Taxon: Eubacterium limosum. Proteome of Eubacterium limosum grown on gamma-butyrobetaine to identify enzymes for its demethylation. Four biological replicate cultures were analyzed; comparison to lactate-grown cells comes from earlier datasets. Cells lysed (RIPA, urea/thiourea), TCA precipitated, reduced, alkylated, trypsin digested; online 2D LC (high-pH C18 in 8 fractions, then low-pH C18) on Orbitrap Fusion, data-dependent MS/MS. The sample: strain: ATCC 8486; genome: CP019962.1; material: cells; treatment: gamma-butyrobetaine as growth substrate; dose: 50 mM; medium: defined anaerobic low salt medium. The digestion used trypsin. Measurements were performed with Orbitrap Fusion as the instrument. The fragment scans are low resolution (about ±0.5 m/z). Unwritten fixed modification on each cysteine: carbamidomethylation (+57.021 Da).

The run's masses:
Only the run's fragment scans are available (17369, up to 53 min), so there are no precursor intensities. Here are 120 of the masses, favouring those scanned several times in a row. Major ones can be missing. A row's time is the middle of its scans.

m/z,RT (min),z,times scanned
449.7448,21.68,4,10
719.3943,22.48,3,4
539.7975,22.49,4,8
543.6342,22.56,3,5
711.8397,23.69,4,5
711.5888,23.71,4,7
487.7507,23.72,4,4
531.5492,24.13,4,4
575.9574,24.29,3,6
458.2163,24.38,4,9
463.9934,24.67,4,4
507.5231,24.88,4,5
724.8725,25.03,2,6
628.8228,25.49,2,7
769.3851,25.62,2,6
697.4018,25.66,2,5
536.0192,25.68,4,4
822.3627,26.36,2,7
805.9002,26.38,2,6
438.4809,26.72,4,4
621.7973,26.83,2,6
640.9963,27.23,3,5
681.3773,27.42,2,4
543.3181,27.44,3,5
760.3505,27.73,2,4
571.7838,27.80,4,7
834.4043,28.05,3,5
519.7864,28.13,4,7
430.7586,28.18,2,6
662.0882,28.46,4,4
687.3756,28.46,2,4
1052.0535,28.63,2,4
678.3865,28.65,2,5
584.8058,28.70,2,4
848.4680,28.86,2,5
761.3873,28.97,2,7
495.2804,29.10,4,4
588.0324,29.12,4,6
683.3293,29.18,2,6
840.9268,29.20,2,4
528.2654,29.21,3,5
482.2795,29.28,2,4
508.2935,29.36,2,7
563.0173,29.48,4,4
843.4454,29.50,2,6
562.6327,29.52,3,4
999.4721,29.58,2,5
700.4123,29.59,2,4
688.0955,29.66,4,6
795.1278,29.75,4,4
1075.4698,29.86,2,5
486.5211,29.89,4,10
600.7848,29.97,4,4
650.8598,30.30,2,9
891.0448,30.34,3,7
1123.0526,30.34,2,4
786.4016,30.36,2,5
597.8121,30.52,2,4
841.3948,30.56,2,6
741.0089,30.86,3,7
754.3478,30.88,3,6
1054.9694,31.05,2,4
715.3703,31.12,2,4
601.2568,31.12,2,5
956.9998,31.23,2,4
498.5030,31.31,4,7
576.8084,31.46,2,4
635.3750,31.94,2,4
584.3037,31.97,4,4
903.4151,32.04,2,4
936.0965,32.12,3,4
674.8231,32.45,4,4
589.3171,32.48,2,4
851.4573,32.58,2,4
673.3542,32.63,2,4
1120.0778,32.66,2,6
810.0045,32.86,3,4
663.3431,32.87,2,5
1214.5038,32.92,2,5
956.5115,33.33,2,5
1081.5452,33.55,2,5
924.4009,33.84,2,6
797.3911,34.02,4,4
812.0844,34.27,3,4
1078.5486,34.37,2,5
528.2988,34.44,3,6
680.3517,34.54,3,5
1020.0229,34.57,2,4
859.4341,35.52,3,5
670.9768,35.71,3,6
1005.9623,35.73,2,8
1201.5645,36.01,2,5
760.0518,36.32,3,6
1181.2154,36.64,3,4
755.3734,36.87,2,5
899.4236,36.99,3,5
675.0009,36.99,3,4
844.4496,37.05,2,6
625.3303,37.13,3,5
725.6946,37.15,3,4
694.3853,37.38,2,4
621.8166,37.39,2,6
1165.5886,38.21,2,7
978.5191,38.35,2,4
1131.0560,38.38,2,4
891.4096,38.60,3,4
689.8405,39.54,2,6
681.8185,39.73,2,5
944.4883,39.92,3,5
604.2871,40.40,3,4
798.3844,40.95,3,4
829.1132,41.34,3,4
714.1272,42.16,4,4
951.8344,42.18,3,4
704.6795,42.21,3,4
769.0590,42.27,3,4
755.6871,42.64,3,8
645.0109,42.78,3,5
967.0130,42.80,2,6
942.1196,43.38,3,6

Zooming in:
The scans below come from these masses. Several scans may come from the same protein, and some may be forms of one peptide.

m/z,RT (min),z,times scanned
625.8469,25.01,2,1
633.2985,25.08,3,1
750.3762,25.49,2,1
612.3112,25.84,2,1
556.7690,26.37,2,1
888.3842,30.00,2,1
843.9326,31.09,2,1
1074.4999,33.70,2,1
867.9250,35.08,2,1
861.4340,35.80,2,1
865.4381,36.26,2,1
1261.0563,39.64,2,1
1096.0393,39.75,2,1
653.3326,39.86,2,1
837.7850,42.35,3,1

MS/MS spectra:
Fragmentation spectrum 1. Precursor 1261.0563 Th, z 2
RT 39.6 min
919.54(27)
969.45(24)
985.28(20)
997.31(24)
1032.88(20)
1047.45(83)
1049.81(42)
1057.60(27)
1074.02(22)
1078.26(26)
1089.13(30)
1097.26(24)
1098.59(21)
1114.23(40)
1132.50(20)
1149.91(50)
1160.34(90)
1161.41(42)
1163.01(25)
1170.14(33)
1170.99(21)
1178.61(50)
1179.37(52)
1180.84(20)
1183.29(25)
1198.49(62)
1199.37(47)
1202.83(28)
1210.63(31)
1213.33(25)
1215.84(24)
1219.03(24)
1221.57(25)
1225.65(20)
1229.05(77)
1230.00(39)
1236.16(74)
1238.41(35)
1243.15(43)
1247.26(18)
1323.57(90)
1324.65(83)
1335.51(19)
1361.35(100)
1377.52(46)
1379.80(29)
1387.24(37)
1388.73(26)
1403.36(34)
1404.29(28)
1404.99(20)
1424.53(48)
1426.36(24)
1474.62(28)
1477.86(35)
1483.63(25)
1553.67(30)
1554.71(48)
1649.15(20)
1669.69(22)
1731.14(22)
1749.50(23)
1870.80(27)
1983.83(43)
Assigned peaks:
* 1097.26 = y9
* 1198.49 = y10 +T
* 1361.35 = y11 +Y
* 1474.62 = y12 +L
* 919.54 = b8
* 1047.45 = b9 +Q
* 1160.34 = b10 +L
* 1323.57 = b11 +Y
* 1424.53 = b12 +T
* 1553.67 = b13 +E
* 1870.80 = b16 +DSD
* 1983.83 = b17 +L
* 1178.61 = b20^2 +NEE
* 1132.50 = a10
* 1161.41 = b10 M+1
* 1199.37 = y10 M+1
* 1324.65 = b11 M+1
Suggested sequence: GGIYHDLYQLYTEDSDLNEEF
How sure: 99%
Source protein: ABC transporter ATP-binding protein (B2M23_19820, A0AAC9W4E3)

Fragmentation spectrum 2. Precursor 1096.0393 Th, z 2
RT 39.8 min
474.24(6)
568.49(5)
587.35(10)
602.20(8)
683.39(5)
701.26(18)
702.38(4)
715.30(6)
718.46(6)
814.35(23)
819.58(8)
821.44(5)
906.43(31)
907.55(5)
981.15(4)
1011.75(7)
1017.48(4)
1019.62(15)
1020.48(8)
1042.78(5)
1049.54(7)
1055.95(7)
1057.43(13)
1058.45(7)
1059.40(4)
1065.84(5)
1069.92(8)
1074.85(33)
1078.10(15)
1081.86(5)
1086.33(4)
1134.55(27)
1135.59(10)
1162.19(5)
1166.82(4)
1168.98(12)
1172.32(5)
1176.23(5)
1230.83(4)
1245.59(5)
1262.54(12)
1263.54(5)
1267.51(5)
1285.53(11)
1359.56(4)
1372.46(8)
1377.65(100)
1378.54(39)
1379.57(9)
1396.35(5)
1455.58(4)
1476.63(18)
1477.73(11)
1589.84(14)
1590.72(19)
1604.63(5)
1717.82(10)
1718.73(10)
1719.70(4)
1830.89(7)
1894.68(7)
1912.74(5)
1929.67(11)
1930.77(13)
Assigned peaks:
* 474.24 = y4
* 587.35 = y5 +L
* 718.46 = y6 +M
* 819.58 = y7 +T
* 906.43 = y8 +S
* 1019.62 = y9 +L
* 1134.55 = y10 +D
* 1262.54 = y11 +Q
* 1377.65 = y12 +D
* 1476.63 = y13 +V
* 1589.84 = y14 +L
* 602.20 = b5
* 715.30 = b6 +L
* 814.35 = b7 +V
* 1057.43 = b9 +DQ
* 1172.32 = b10 +D
* 1285.53 = b11 +L
* 1372.46 = b12 +S
* 1604.63 = b14 +TM
* 1717.82 = b15 +L
* 701.26 = y6-NH3
* 1245.59 = y11-NH3
* 1359.56 = y12-H2O
* 1267.51 = b11-H2O
* 1455.58 = b13-H2O
* 702.38 = y6-NH3 M+1
* 907.55 = y8 M+1
* 1020.48 = y9 M+1
* 1058.45 = b9 M+1
* 1135.59 = y10 M+1
* 1263.54 = y11 M+1
* 1378.54 = y12 M+1
* 1477.73 = y13 M+1
* 1718.73 = b15 M+1
Suggested sequence: IDDEELVDQDLSTMLLVDK
How sure: 99%
Source protein: Fatty acid-binding protein DegV (B2M23_00725, A0AAC9QQP7)

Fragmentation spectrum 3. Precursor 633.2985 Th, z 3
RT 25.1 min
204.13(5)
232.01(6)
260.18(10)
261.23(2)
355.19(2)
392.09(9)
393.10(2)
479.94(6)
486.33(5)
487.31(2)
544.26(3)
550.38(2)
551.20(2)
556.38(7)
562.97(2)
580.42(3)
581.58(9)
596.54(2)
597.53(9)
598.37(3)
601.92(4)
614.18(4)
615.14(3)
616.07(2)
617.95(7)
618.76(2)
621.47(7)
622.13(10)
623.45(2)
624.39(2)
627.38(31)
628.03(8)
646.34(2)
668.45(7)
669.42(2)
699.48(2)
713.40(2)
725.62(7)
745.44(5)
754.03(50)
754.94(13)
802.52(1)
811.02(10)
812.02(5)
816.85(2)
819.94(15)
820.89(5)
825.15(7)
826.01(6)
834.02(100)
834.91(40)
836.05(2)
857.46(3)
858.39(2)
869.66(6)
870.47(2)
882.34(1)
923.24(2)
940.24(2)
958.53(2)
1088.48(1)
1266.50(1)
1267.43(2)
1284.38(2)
Assigned peaks:
* 260.18 = y2 +LK
* 486.33 = y4 +PE
* 614.18 = y5 +K
* 857.46 = y8 +GSV
* 958.53 = y9 +T
* 479.94 = y9^2
* 544.26 = y10^2 +E
* 617.95 = y11^2 +F
* 668.45 = y12^2 +T
* 725.62 = y13^2 +N
* 754.03 = y14^2 +G
* 834.02 = y15^2 +C
* 556.38 = y15^3
* 869.66 = y16^2 +A
* 232.01 = b2 +CA
* 392.09 = b3 +C
* 562.97 = b5 +GN
* 819.94 = b15^2
* 923.24 = b8-NH3
* 204.13 = a2
* 811.02 = b15-H2O^2 or b7
* 627.38 = precursor-H2O^3
* 393.10 = b3 M+1
* 487.31 = y4 M+1
* 858.39 = y8 M+1
Suggested sequence: CACGNTFETGSVKPELK
How sure: 99%
Source protein: Large ribosomal subunit protein bL31 (rpmE, A0A0U3ECH4)

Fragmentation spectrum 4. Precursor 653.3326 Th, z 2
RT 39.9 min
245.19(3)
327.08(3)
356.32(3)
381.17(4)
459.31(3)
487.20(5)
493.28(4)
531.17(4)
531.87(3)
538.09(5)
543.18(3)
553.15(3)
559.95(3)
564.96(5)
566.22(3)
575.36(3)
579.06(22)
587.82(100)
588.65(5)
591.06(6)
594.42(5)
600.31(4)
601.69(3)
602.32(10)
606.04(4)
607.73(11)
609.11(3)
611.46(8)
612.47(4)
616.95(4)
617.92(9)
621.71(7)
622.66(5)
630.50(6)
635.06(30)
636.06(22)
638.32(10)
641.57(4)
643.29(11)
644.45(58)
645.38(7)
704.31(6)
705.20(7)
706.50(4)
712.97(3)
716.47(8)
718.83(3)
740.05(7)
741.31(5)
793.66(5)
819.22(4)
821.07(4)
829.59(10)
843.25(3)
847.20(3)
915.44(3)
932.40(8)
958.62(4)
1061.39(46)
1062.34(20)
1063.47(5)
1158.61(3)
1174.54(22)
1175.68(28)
Assigned peaks:
* 245.19 = y2 +II
* 487.20 = y4 +IE
* 602.32 = y5 +D
* 716.47 = y6 +N
* 829.59 = y7 +L
* 958.62 = y8 +E
* 704.31 = b6
* 932.40 = b8 +DI
* 1061.39 = b9 +E
* 1174.54 = b10 +I
* 1158.61 = y10-H2O
* 459.31 = b4-H2O
* 915.44 = b8-NH3
* 644.45 = precursor-H2O^2
* 1062.34 = b9 M+1
Suggested sequence: EFAELNDIEII
How sure: 99%
Source protein: DeoR/GlpR family DNA-binding transcription regulator (B2M23_19115, A0AAC9QXF8)

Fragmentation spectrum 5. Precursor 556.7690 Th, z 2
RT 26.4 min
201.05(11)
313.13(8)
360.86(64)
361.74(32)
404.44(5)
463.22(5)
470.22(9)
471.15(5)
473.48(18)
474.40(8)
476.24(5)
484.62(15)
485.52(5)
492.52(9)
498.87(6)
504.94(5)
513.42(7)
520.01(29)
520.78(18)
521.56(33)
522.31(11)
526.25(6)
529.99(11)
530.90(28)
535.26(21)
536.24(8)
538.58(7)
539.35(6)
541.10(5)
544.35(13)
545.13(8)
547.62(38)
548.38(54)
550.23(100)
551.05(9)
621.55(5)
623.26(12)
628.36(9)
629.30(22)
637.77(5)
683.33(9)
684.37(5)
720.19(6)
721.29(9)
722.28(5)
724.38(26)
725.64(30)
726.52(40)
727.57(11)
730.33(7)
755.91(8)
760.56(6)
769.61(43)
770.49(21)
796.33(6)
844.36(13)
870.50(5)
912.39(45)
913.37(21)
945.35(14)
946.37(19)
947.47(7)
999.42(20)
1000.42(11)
Assigned peaks:
* 476.24 = y4
* 623.26 = y5 +F
* 724.38 = y6 +T
* 912.39 = y8 +GM
* 999.42 = y9 +S
* 201.05 = b2 +IS
* 547.62 = precursor-H2O^2
* 913.37 = y8 M+1
* 1000.42 = y9 M+1
Suggested sequence: ISGMTFEEAK
How sure: 99%
Source protein: Ribonuclease Y (rny, A0ABT5UV70)

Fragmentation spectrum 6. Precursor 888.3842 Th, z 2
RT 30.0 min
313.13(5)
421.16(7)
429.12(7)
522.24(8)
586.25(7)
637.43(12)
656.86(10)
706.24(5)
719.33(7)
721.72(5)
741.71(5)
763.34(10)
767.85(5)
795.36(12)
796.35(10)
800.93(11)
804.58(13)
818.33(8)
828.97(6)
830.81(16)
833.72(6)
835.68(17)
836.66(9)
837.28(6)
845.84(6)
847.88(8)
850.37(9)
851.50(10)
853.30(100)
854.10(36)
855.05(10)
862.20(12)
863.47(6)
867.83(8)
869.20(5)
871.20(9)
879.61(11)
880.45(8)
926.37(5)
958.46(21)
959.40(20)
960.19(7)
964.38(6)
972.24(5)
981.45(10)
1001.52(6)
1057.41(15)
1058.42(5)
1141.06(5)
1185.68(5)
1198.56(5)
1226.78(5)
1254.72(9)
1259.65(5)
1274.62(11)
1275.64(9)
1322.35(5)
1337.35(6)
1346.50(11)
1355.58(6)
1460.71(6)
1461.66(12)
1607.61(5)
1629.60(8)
Assigned peaks:
* 421.16 = y3 +CNK
* 522.24 = y4 +T
* 795.36 = y6 +CL
* 958.46 = y7 +Y
* 1057.41 = y8 +V
* 1185.68 = y9 +Q
* 1460.71 = y11 +DC
* 1607.61 = y12 +F
* 804.58 = y12^2
* 853.30 = y13^2 +P
* 719.33 = b6
* 818.33 = b7 +V
* 981.45 = b8 +Y
* 1355.58 = b11 +CLT
* 1629.60 = b13 +CN
* 964.38 = b8-NH3
* 879.61 = precursor-H2O^2
* 1058.42 = y8 M+1
Suggested sequence: APFDCQVYCLTCNK
How sure: 99%
Source protein: Desulfoferrodoxin (B2M23_17185, A0AAC9QX76)

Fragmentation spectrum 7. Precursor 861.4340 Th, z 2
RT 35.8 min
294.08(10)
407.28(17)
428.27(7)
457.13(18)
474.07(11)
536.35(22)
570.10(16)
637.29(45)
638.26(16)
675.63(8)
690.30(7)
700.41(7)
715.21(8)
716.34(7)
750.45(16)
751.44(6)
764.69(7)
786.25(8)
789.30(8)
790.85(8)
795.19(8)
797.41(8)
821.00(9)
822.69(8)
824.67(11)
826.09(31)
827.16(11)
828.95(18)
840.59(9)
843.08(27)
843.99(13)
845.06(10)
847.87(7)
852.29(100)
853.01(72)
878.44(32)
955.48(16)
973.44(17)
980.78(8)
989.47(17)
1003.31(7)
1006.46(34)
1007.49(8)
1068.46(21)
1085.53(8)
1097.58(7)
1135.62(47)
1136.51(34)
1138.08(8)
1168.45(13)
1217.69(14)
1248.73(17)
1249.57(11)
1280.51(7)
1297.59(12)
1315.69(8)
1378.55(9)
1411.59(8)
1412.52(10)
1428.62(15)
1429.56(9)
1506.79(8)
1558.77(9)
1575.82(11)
Assigned peaks:
* 294.08 = y2 +FK
* 407.28 = y3 +I
* 536.35 = y4 +E
* 637.29 = y5 +T
* 750.45 = y6 +I
* 878.44 = y7 +Q
* 1006.46 = y8 +Q
* 1135.62 = y9 +E
* 1248.73 = y10 +I
* 1506.79 = y12 +EE
* 797.41 = y13^2 +S
* 474.07 = b4
* 1085.53 = b9
* 1315.69 = b11 +TE
* 1428.62 = b12 +I
* 989.47 = y8-NH3
* 457.13 = b4-NH3
* 570.10 = b5-NH3
* 955.48 = b8-NH3
* 1068.46 = b9-NH3
* 1168.45 = b10-H2O
* 1297.59 = b11-H2O
* 1411.59 = b12-NH3
* 1558.77 = b13-NH3
* 1575.82 = b13 or y13-H2O
* 852.29 = precursor-H2O^2
* 638.26 = y5 M+1
* 751.44 = y6 M+1
* 1007.49 = y8 M+1
* 1136.51 = y9 M+1
* 1249.57 = y10 M+1
* 1429.56 = b12 M+1
Suggested sequence: QSEEIEQQITEIFK
How sure: 99%
Source protein: V-type ATP synthase subunit D (atpD, A0AAC9QX97)

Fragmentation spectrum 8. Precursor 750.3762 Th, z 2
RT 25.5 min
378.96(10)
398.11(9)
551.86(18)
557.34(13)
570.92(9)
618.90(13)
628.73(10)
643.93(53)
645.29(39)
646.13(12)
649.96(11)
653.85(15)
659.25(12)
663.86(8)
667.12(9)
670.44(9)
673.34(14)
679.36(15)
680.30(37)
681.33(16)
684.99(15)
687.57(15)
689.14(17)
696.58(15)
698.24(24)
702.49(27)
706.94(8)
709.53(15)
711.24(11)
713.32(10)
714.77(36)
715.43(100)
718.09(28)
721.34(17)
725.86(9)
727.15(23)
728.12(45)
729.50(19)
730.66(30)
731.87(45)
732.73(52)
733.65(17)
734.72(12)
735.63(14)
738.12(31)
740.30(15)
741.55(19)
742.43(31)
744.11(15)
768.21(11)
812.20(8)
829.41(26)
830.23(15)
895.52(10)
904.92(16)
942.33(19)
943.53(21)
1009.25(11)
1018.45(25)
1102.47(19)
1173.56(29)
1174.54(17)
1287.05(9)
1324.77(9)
Assigned peaks:
* 557.34 = y4
* 829.41 = y7 +GNT
* 942.33 = y8 +I
* 1102.47 = y9 +C
* 551.86 = y9^2
* 1173.56 = y10 +A
* 643.93 = y11^2 +I
* 398.11 = b4
* 943.53 = b9
* 711.24 = b7-NH3
* 741.55 = precursor-H2O^2
* 830.23 = y7 M+1
* 1174.54 = y10 M+1
Suggested sequence: NVIACIGNTHCIK
How sure: 99%
Source protein: Sulfite reductase subunit C (asrC, A0AAC9QX12)

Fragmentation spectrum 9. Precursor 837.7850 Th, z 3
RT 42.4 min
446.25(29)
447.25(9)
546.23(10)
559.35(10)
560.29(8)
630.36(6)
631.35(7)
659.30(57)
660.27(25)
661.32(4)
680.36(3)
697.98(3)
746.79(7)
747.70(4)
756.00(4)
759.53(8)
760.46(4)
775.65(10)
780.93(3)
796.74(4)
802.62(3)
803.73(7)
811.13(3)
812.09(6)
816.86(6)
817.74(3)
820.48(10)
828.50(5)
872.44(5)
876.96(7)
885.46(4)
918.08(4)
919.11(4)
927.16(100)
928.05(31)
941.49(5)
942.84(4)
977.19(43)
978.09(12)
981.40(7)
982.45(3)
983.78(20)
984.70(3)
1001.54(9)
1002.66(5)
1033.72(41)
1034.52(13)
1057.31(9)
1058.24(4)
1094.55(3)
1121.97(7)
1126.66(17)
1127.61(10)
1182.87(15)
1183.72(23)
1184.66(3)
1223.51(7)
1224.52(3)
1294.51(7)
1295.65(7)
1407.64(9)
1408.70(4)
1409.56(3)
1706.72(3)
Assigned peaks:
* 446.25 = y3 +WIK
* 559.35 = y4 +L
* 630.36 = y5 +A
* 759.53 = y6 +E
* 872.44 = y7 +L
* 1001.54 = y8 +E
* 927.16 = y16^2
* 983.78 = y17^2 +I
* 1057.31 = y18^2 +F
* 546.23 = b5
* 659.30 = b6 +I
* 885.46 = b8 +PE
* 756.00 = b14^2
* 820.48 = b15^2 +E
* 876.96 = b16^2 +L
* 941.49 = b17^2 +E
* 977.19 = b18^2 +A
* 1033.72 = b19^2 +L
* 1126.66 = b20^2 +W
* 1182.87 = b21^2 +I
* 918.08 = y16-H2O^2
* 981.40 = b9-H2O
* 631.35 = a6
* 447.25 = y3 M+1
* 660.27 = b6 M+1
* 760.46 = y6 M+1
* 1002.66 = y8 M+1
Suggested sequence: AVVEFIPENPIETAELEALWIK
How sure: 99%
Source protein: Desulfoferrodoxin (B2M23_17185, A0AAC9QX76)

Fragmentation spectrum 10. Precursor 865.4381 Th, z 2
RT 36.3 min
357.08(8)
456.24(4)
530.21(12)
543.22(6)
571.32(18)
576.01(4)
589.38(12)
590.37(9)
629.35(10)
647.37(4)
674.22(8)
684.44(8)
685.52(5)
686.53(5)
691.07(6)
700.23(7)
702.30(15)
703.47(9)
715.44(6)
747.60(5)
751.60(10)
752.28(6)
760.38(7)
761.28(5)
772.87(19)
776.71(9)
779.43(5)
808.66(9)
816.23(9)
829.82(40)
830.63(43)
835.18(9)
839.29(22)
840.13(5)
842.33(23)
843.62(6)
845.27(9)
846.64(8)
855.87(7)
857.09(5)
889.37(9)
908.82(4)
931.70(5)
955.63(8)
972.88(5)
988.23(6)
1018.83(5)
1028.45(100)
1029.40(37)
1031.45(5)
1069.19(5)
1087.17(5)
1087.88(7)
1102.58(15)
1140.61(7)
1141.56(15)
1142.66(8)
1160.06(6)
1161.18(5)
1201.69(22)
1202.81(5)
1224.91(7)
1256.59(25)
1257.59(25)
Assigned peaks:
* 1028.45 = y9
* 1141.56 = y10 +I
* 1256.59 = y11 +D
* 772.87 = y14^2 +MGV
* 589.38 = b6
* 702.30 = b7 +I
* 1140.61 = b11
* 357.08 = b4-H2O
* 456.24 = b5-H2O
* 684.44 = b7-H2O
* 674.22 = a7
* 571.32 = y10^2 or b6-H2O
* 703.47 = b7 M+1
* 1029.40 = y9 M+1
* 1142.66 = y10 M+1
* 1257.59 = y11 M+1
Suggested sequence: SVMGVDIPEIVDNVDK
How sure: 90%
Source protein: V-type ATP synthase subunit D (atpD, A0AAC9QX97)

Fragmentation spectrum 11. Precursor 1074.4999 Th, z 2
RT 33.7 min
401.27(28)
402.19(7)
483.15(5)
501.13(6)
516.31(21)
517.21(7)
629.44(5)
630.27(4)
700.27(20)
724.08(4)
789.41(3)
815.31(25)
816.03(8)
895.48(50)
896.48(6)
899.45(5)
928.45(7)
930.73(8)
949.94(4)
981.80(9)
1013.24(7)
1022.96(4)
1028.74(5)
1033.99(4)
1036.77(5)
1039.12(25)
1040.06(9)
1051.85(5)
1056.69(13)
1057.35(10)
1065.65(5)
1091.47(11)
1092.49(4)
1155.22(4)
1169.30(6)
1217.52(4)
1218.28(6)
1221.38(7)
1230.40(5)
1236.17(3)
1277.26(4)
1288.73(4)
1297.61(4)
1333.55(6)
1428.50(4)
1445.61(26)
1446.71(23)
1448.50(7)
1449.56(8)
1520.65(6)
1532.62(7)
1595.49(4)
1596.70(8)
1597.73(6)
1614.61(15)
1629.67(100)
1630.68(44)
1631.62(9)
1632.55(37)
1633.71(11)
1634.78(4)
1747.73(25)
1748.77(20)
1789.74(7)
Assigned peaks:
* 401.27 = y3 +PER
* 516.31 = y4 +D
* 629.44 = y5 +I
* 700.27 = y6 +A
* 815.31 = y7 +D
* 1091.47 = y9 +YL
* 1445.61 = y12 +PQE
* 1532.62 = y13 +S
* 1629.67 = y14 +P
* 1789.74 = y15 +C
* 895.48 = y15^2
* 930.73 = y16^2 +A
* 981.80 = y17^2 +T
* 1057.35 = b10
* 1333.55 = b12 +YL
* 1448.50 = b13 +D
* 1632.55 = b15 +AI
* 1747.73 = b16 +D
* 1428.50 = y12-NH3
* 501.13 = b5-H2O
* 1614.61 = b15-H2O
* 1065.65 = precursor-H2O^2
* 402.19 = y3 M+1
* 517.21 = y4 M+1
* 1092.49 = y9 M+1
* 1446.71 = y12 M+1
* 1449.56 = b13 M+1
* 1630.68 = y14 M+1
* 1633.71 = b15 M+1
* 1748.77 = b16 M+1
Suggested sequence: VSTACPSPQEYLDAIDPER
How sure: 99%
Source protein: Fatty acid-binding protein DegV (B2M23_00725, A0AAC9QQP7)

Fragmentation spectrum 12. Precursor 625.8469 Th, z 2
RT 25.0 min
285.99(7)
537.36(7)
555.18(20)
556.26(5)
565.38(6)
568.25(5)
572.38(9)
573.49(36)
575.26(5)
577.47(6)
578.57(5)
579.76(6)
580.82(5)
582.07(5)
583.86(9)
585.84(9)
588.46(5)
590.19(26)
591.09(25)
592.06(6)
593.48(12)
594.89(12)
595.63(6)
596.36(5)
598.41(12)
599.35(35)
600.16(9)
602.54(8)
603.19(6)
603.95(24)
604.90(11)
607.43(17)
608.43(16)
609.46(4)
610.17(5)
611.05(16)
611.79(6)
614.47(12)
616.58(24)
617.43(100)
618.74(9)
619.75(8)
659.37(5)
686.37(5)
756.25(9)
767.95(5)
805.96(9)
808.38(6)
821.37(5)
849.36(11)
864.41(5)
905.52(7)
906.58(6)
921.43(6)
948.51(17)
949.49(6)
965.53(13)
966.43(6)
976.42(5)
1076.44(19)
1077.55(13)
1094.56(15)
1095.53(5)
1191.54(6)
Assigned peaks:
* 565.38 = y4
* 864.41 = y7 +LVS
* 965.53 = y8 +T
* 1094.56 = y9 +E
* 599.35 = b5
* 686.37 = b6 +S
* 849.36 = b7 +Y
* 948.51 = b8 +V
* 600.16 = b5 M+1
* 949.49 = b8 M+1
* 966.43 = y8 M+1
* 1095.53 = y9 M+1
Suggested sequence: RETLVSYVQR
How sure: 99%
Source protein: Ribonuclease Y (rny, A0ABT5UV70)

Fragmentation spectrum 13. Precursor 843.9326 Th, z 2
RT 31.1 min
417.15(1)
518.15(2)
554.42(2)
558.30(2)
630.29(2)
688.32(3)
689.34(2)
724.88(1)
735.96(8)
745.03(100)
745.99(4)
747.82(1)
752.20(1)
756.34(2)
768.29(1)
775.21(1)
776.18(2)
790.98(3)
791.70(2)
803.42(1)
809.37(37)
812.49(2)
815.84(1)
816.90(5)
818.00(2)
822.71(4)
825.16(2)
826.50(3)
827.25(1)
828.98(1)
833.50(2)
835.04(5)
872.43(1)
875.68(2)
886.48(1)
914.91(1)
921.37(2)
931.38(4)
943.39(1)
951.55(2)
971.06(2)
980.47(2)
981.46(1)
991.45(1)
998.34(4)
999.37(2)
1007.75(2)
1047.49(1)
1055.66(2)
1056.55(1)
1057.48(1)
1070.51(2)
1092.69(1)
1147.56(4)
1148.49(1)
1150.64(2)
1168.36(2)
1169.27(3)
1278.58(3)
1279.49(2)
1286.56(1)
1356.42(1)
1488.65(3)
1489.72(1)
Assigned peaks:
* 630.29 = y6
* 931.38 = y9 +N(+0.98)GE
* 1147.56 = y11 +TD
* 1278.58 = y12 +M
* 1488.65 = y14 +PI
* 745.03 = y14^2
* 735.96 = y14-H2O^2
* 835.04 = precursor-H2O^2
* 1148.49 = y11 M+1
* 1279.49 = y12 M+1
* 1489.72 = y14 M+1
Suggested sequence: VVPIMTDN(+0.98)GEGEIALK
How sure: 40%
Not ruled out: other 60%
Source protein: Fatty acid-binding protein DegV (B2M23_00725, A0AAC9QQP7), if the peptide is right

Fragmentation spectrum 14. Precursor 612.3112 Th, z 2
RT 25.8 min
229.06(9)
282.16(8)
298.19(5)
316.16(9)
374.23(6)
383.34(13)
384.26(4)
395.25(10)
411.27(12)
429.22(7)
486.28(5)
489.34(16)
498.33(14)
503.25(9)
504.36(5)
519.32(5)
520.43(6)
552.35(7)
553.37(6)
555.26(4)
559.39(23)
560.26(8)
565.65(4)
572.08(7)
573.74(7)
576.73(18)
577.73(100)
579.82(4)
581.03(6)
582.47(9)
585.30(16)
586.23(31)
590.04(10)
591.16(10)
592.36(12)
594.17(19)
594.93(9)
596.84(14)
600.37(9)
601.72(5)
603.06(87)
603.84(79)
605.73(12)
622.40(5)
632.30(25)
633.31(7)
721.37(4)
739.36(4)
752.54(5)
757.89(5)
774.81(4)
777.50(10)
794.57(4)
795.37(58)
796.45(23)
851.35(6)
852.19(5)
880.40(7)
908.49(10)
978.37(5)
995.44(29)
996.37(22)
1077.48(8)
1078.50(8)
Assigned peaks:
* 374.23 = y3 +QVK
* 503.25 = y4 +E
* 632.30 = y5 +E
* 795.37 = y6 +Y
* 908.49 = y7 +L
* 995.44 = y8 +S
* 498.33 = y8^2
* 229.06 = b2 +LD
* 316.16 = b3 +S
* 429.22 = b4 +L
* 592.36 = b5 +Y
* 721.37 = b6 +E
* 1077.48 = b9 +EQV
* 486.28 = y4-NH3
* 298.19 = b3-H2O
* 411.27 = b4-H2O
* 603.06 = precursor-H2O^2
* 633.31 = y5 M+1
* 796.45 = y6 M+1
* 996.37 = y8 M+1
Suggested sequence: LDSLYEEQVK
How sure: 99%
Source protein: Ribonuclease Y (rny, A0ABT5UV70)

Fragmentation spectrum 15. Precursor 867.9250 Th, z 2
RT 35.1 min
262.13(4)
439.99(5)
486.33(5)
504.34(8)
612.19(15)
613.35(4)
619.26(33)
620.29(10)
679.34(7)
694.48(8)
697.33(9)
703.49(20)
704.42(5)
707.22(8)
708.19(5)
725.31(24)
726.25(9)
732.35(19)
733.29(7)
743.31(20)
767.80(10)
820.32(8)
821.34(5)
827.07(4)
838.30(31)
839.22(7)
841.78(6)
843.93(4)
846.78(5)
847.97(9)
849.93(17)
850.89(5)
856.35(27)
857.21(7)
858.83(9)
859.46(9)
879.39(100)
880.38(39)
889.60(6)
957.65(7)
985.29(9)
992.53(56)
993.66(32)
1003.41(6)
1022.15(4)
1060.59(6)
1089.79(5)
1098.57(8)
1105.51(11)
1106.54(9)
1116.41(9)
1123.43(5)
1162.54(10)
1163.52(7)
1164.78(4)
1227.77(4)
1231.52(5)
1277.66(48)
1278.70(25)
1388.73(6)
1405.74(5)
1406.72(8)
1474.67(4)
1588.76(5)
Assigned peaks: no ion series assigned
Suggested sequence: no peptide assigned

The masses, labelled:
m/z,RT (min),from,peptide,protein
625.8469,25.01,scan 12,RETLVSYVQR,rny
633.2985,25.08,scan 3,CACGNTFETGSVKPELK,rpmE
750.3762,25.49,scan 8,NVIACIGNTHCIK,asrC
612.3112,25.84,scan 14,LDSLYEEQVK,rny
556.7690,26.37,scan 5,ISGMTFEEAK,rny
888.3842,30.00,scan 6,APFDCQVYCLTCNK,Desulfoferrodoxin (A0AAC9QX76)
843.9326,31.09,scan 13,VVPIMTDN(+0.98)GEGEIALK (only a guess),"Fatty acid-binding protein DegV (A0AAC9QQP7), if the peptide is right"
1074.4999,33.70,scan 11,VSTACPSPQEYLDAIDPER,Fatty acid-binding protein DegV (A0AAC9QQP7)
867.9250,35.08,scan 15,unknown,-
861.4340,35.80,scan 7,QSEEIEQQITEIFK,atpD
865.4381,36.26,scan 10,SVMGVDIPEIVDNVDK,atpD
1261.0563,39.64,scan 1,GGIYHDLYQLYTEDSDLNEEF,ABC transporter ATP-binding protein (A0AAC9W4E3)
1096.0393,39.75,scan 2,IDDEELVDQDLSTMLLVDK,Fatty acid-binding protein DegV (A0AAC9QQP7)
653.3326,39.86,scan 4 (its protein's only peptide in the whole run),EFAELNDIEII,DeoR/GlpR family DNA-binding transcription regulator (A0AAC9QXF8) (rests on one peptide)
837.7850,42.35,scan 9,AVVEFIPENPIETAELEALWIK,Desulfoferrodoxin (A0AAC9QX76)

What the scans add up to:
- Scans 2 and 11: 2 peptides of Fatty acid-binding protein DegV (B2M23_00725, A0AAC9QQP7). These scans cover residues 33-51 and 59-77 of its 278 residues. Scan 13 may belong here too.
- Scans 5, 12 and 14: 3 peptides of Ribonuclease Y (rny, A0ABT5UV70). These scans cover residues 127-136, 141-150 and 429-438 of its 514 residues.
- Scans 6 and 9: 2 peptides of Desulfoferrodoxin (B2M23_17185, A0AAC9QX76). These scans cover residues 8-29 and 74-87 of its 109 residues.
- Scans 7 and 10: 2 peptides of V-type ATP synthase subunit D (atpD, A0AAC9QX97). These scans cover residues 46-59 and 96-111 of its 208 residues.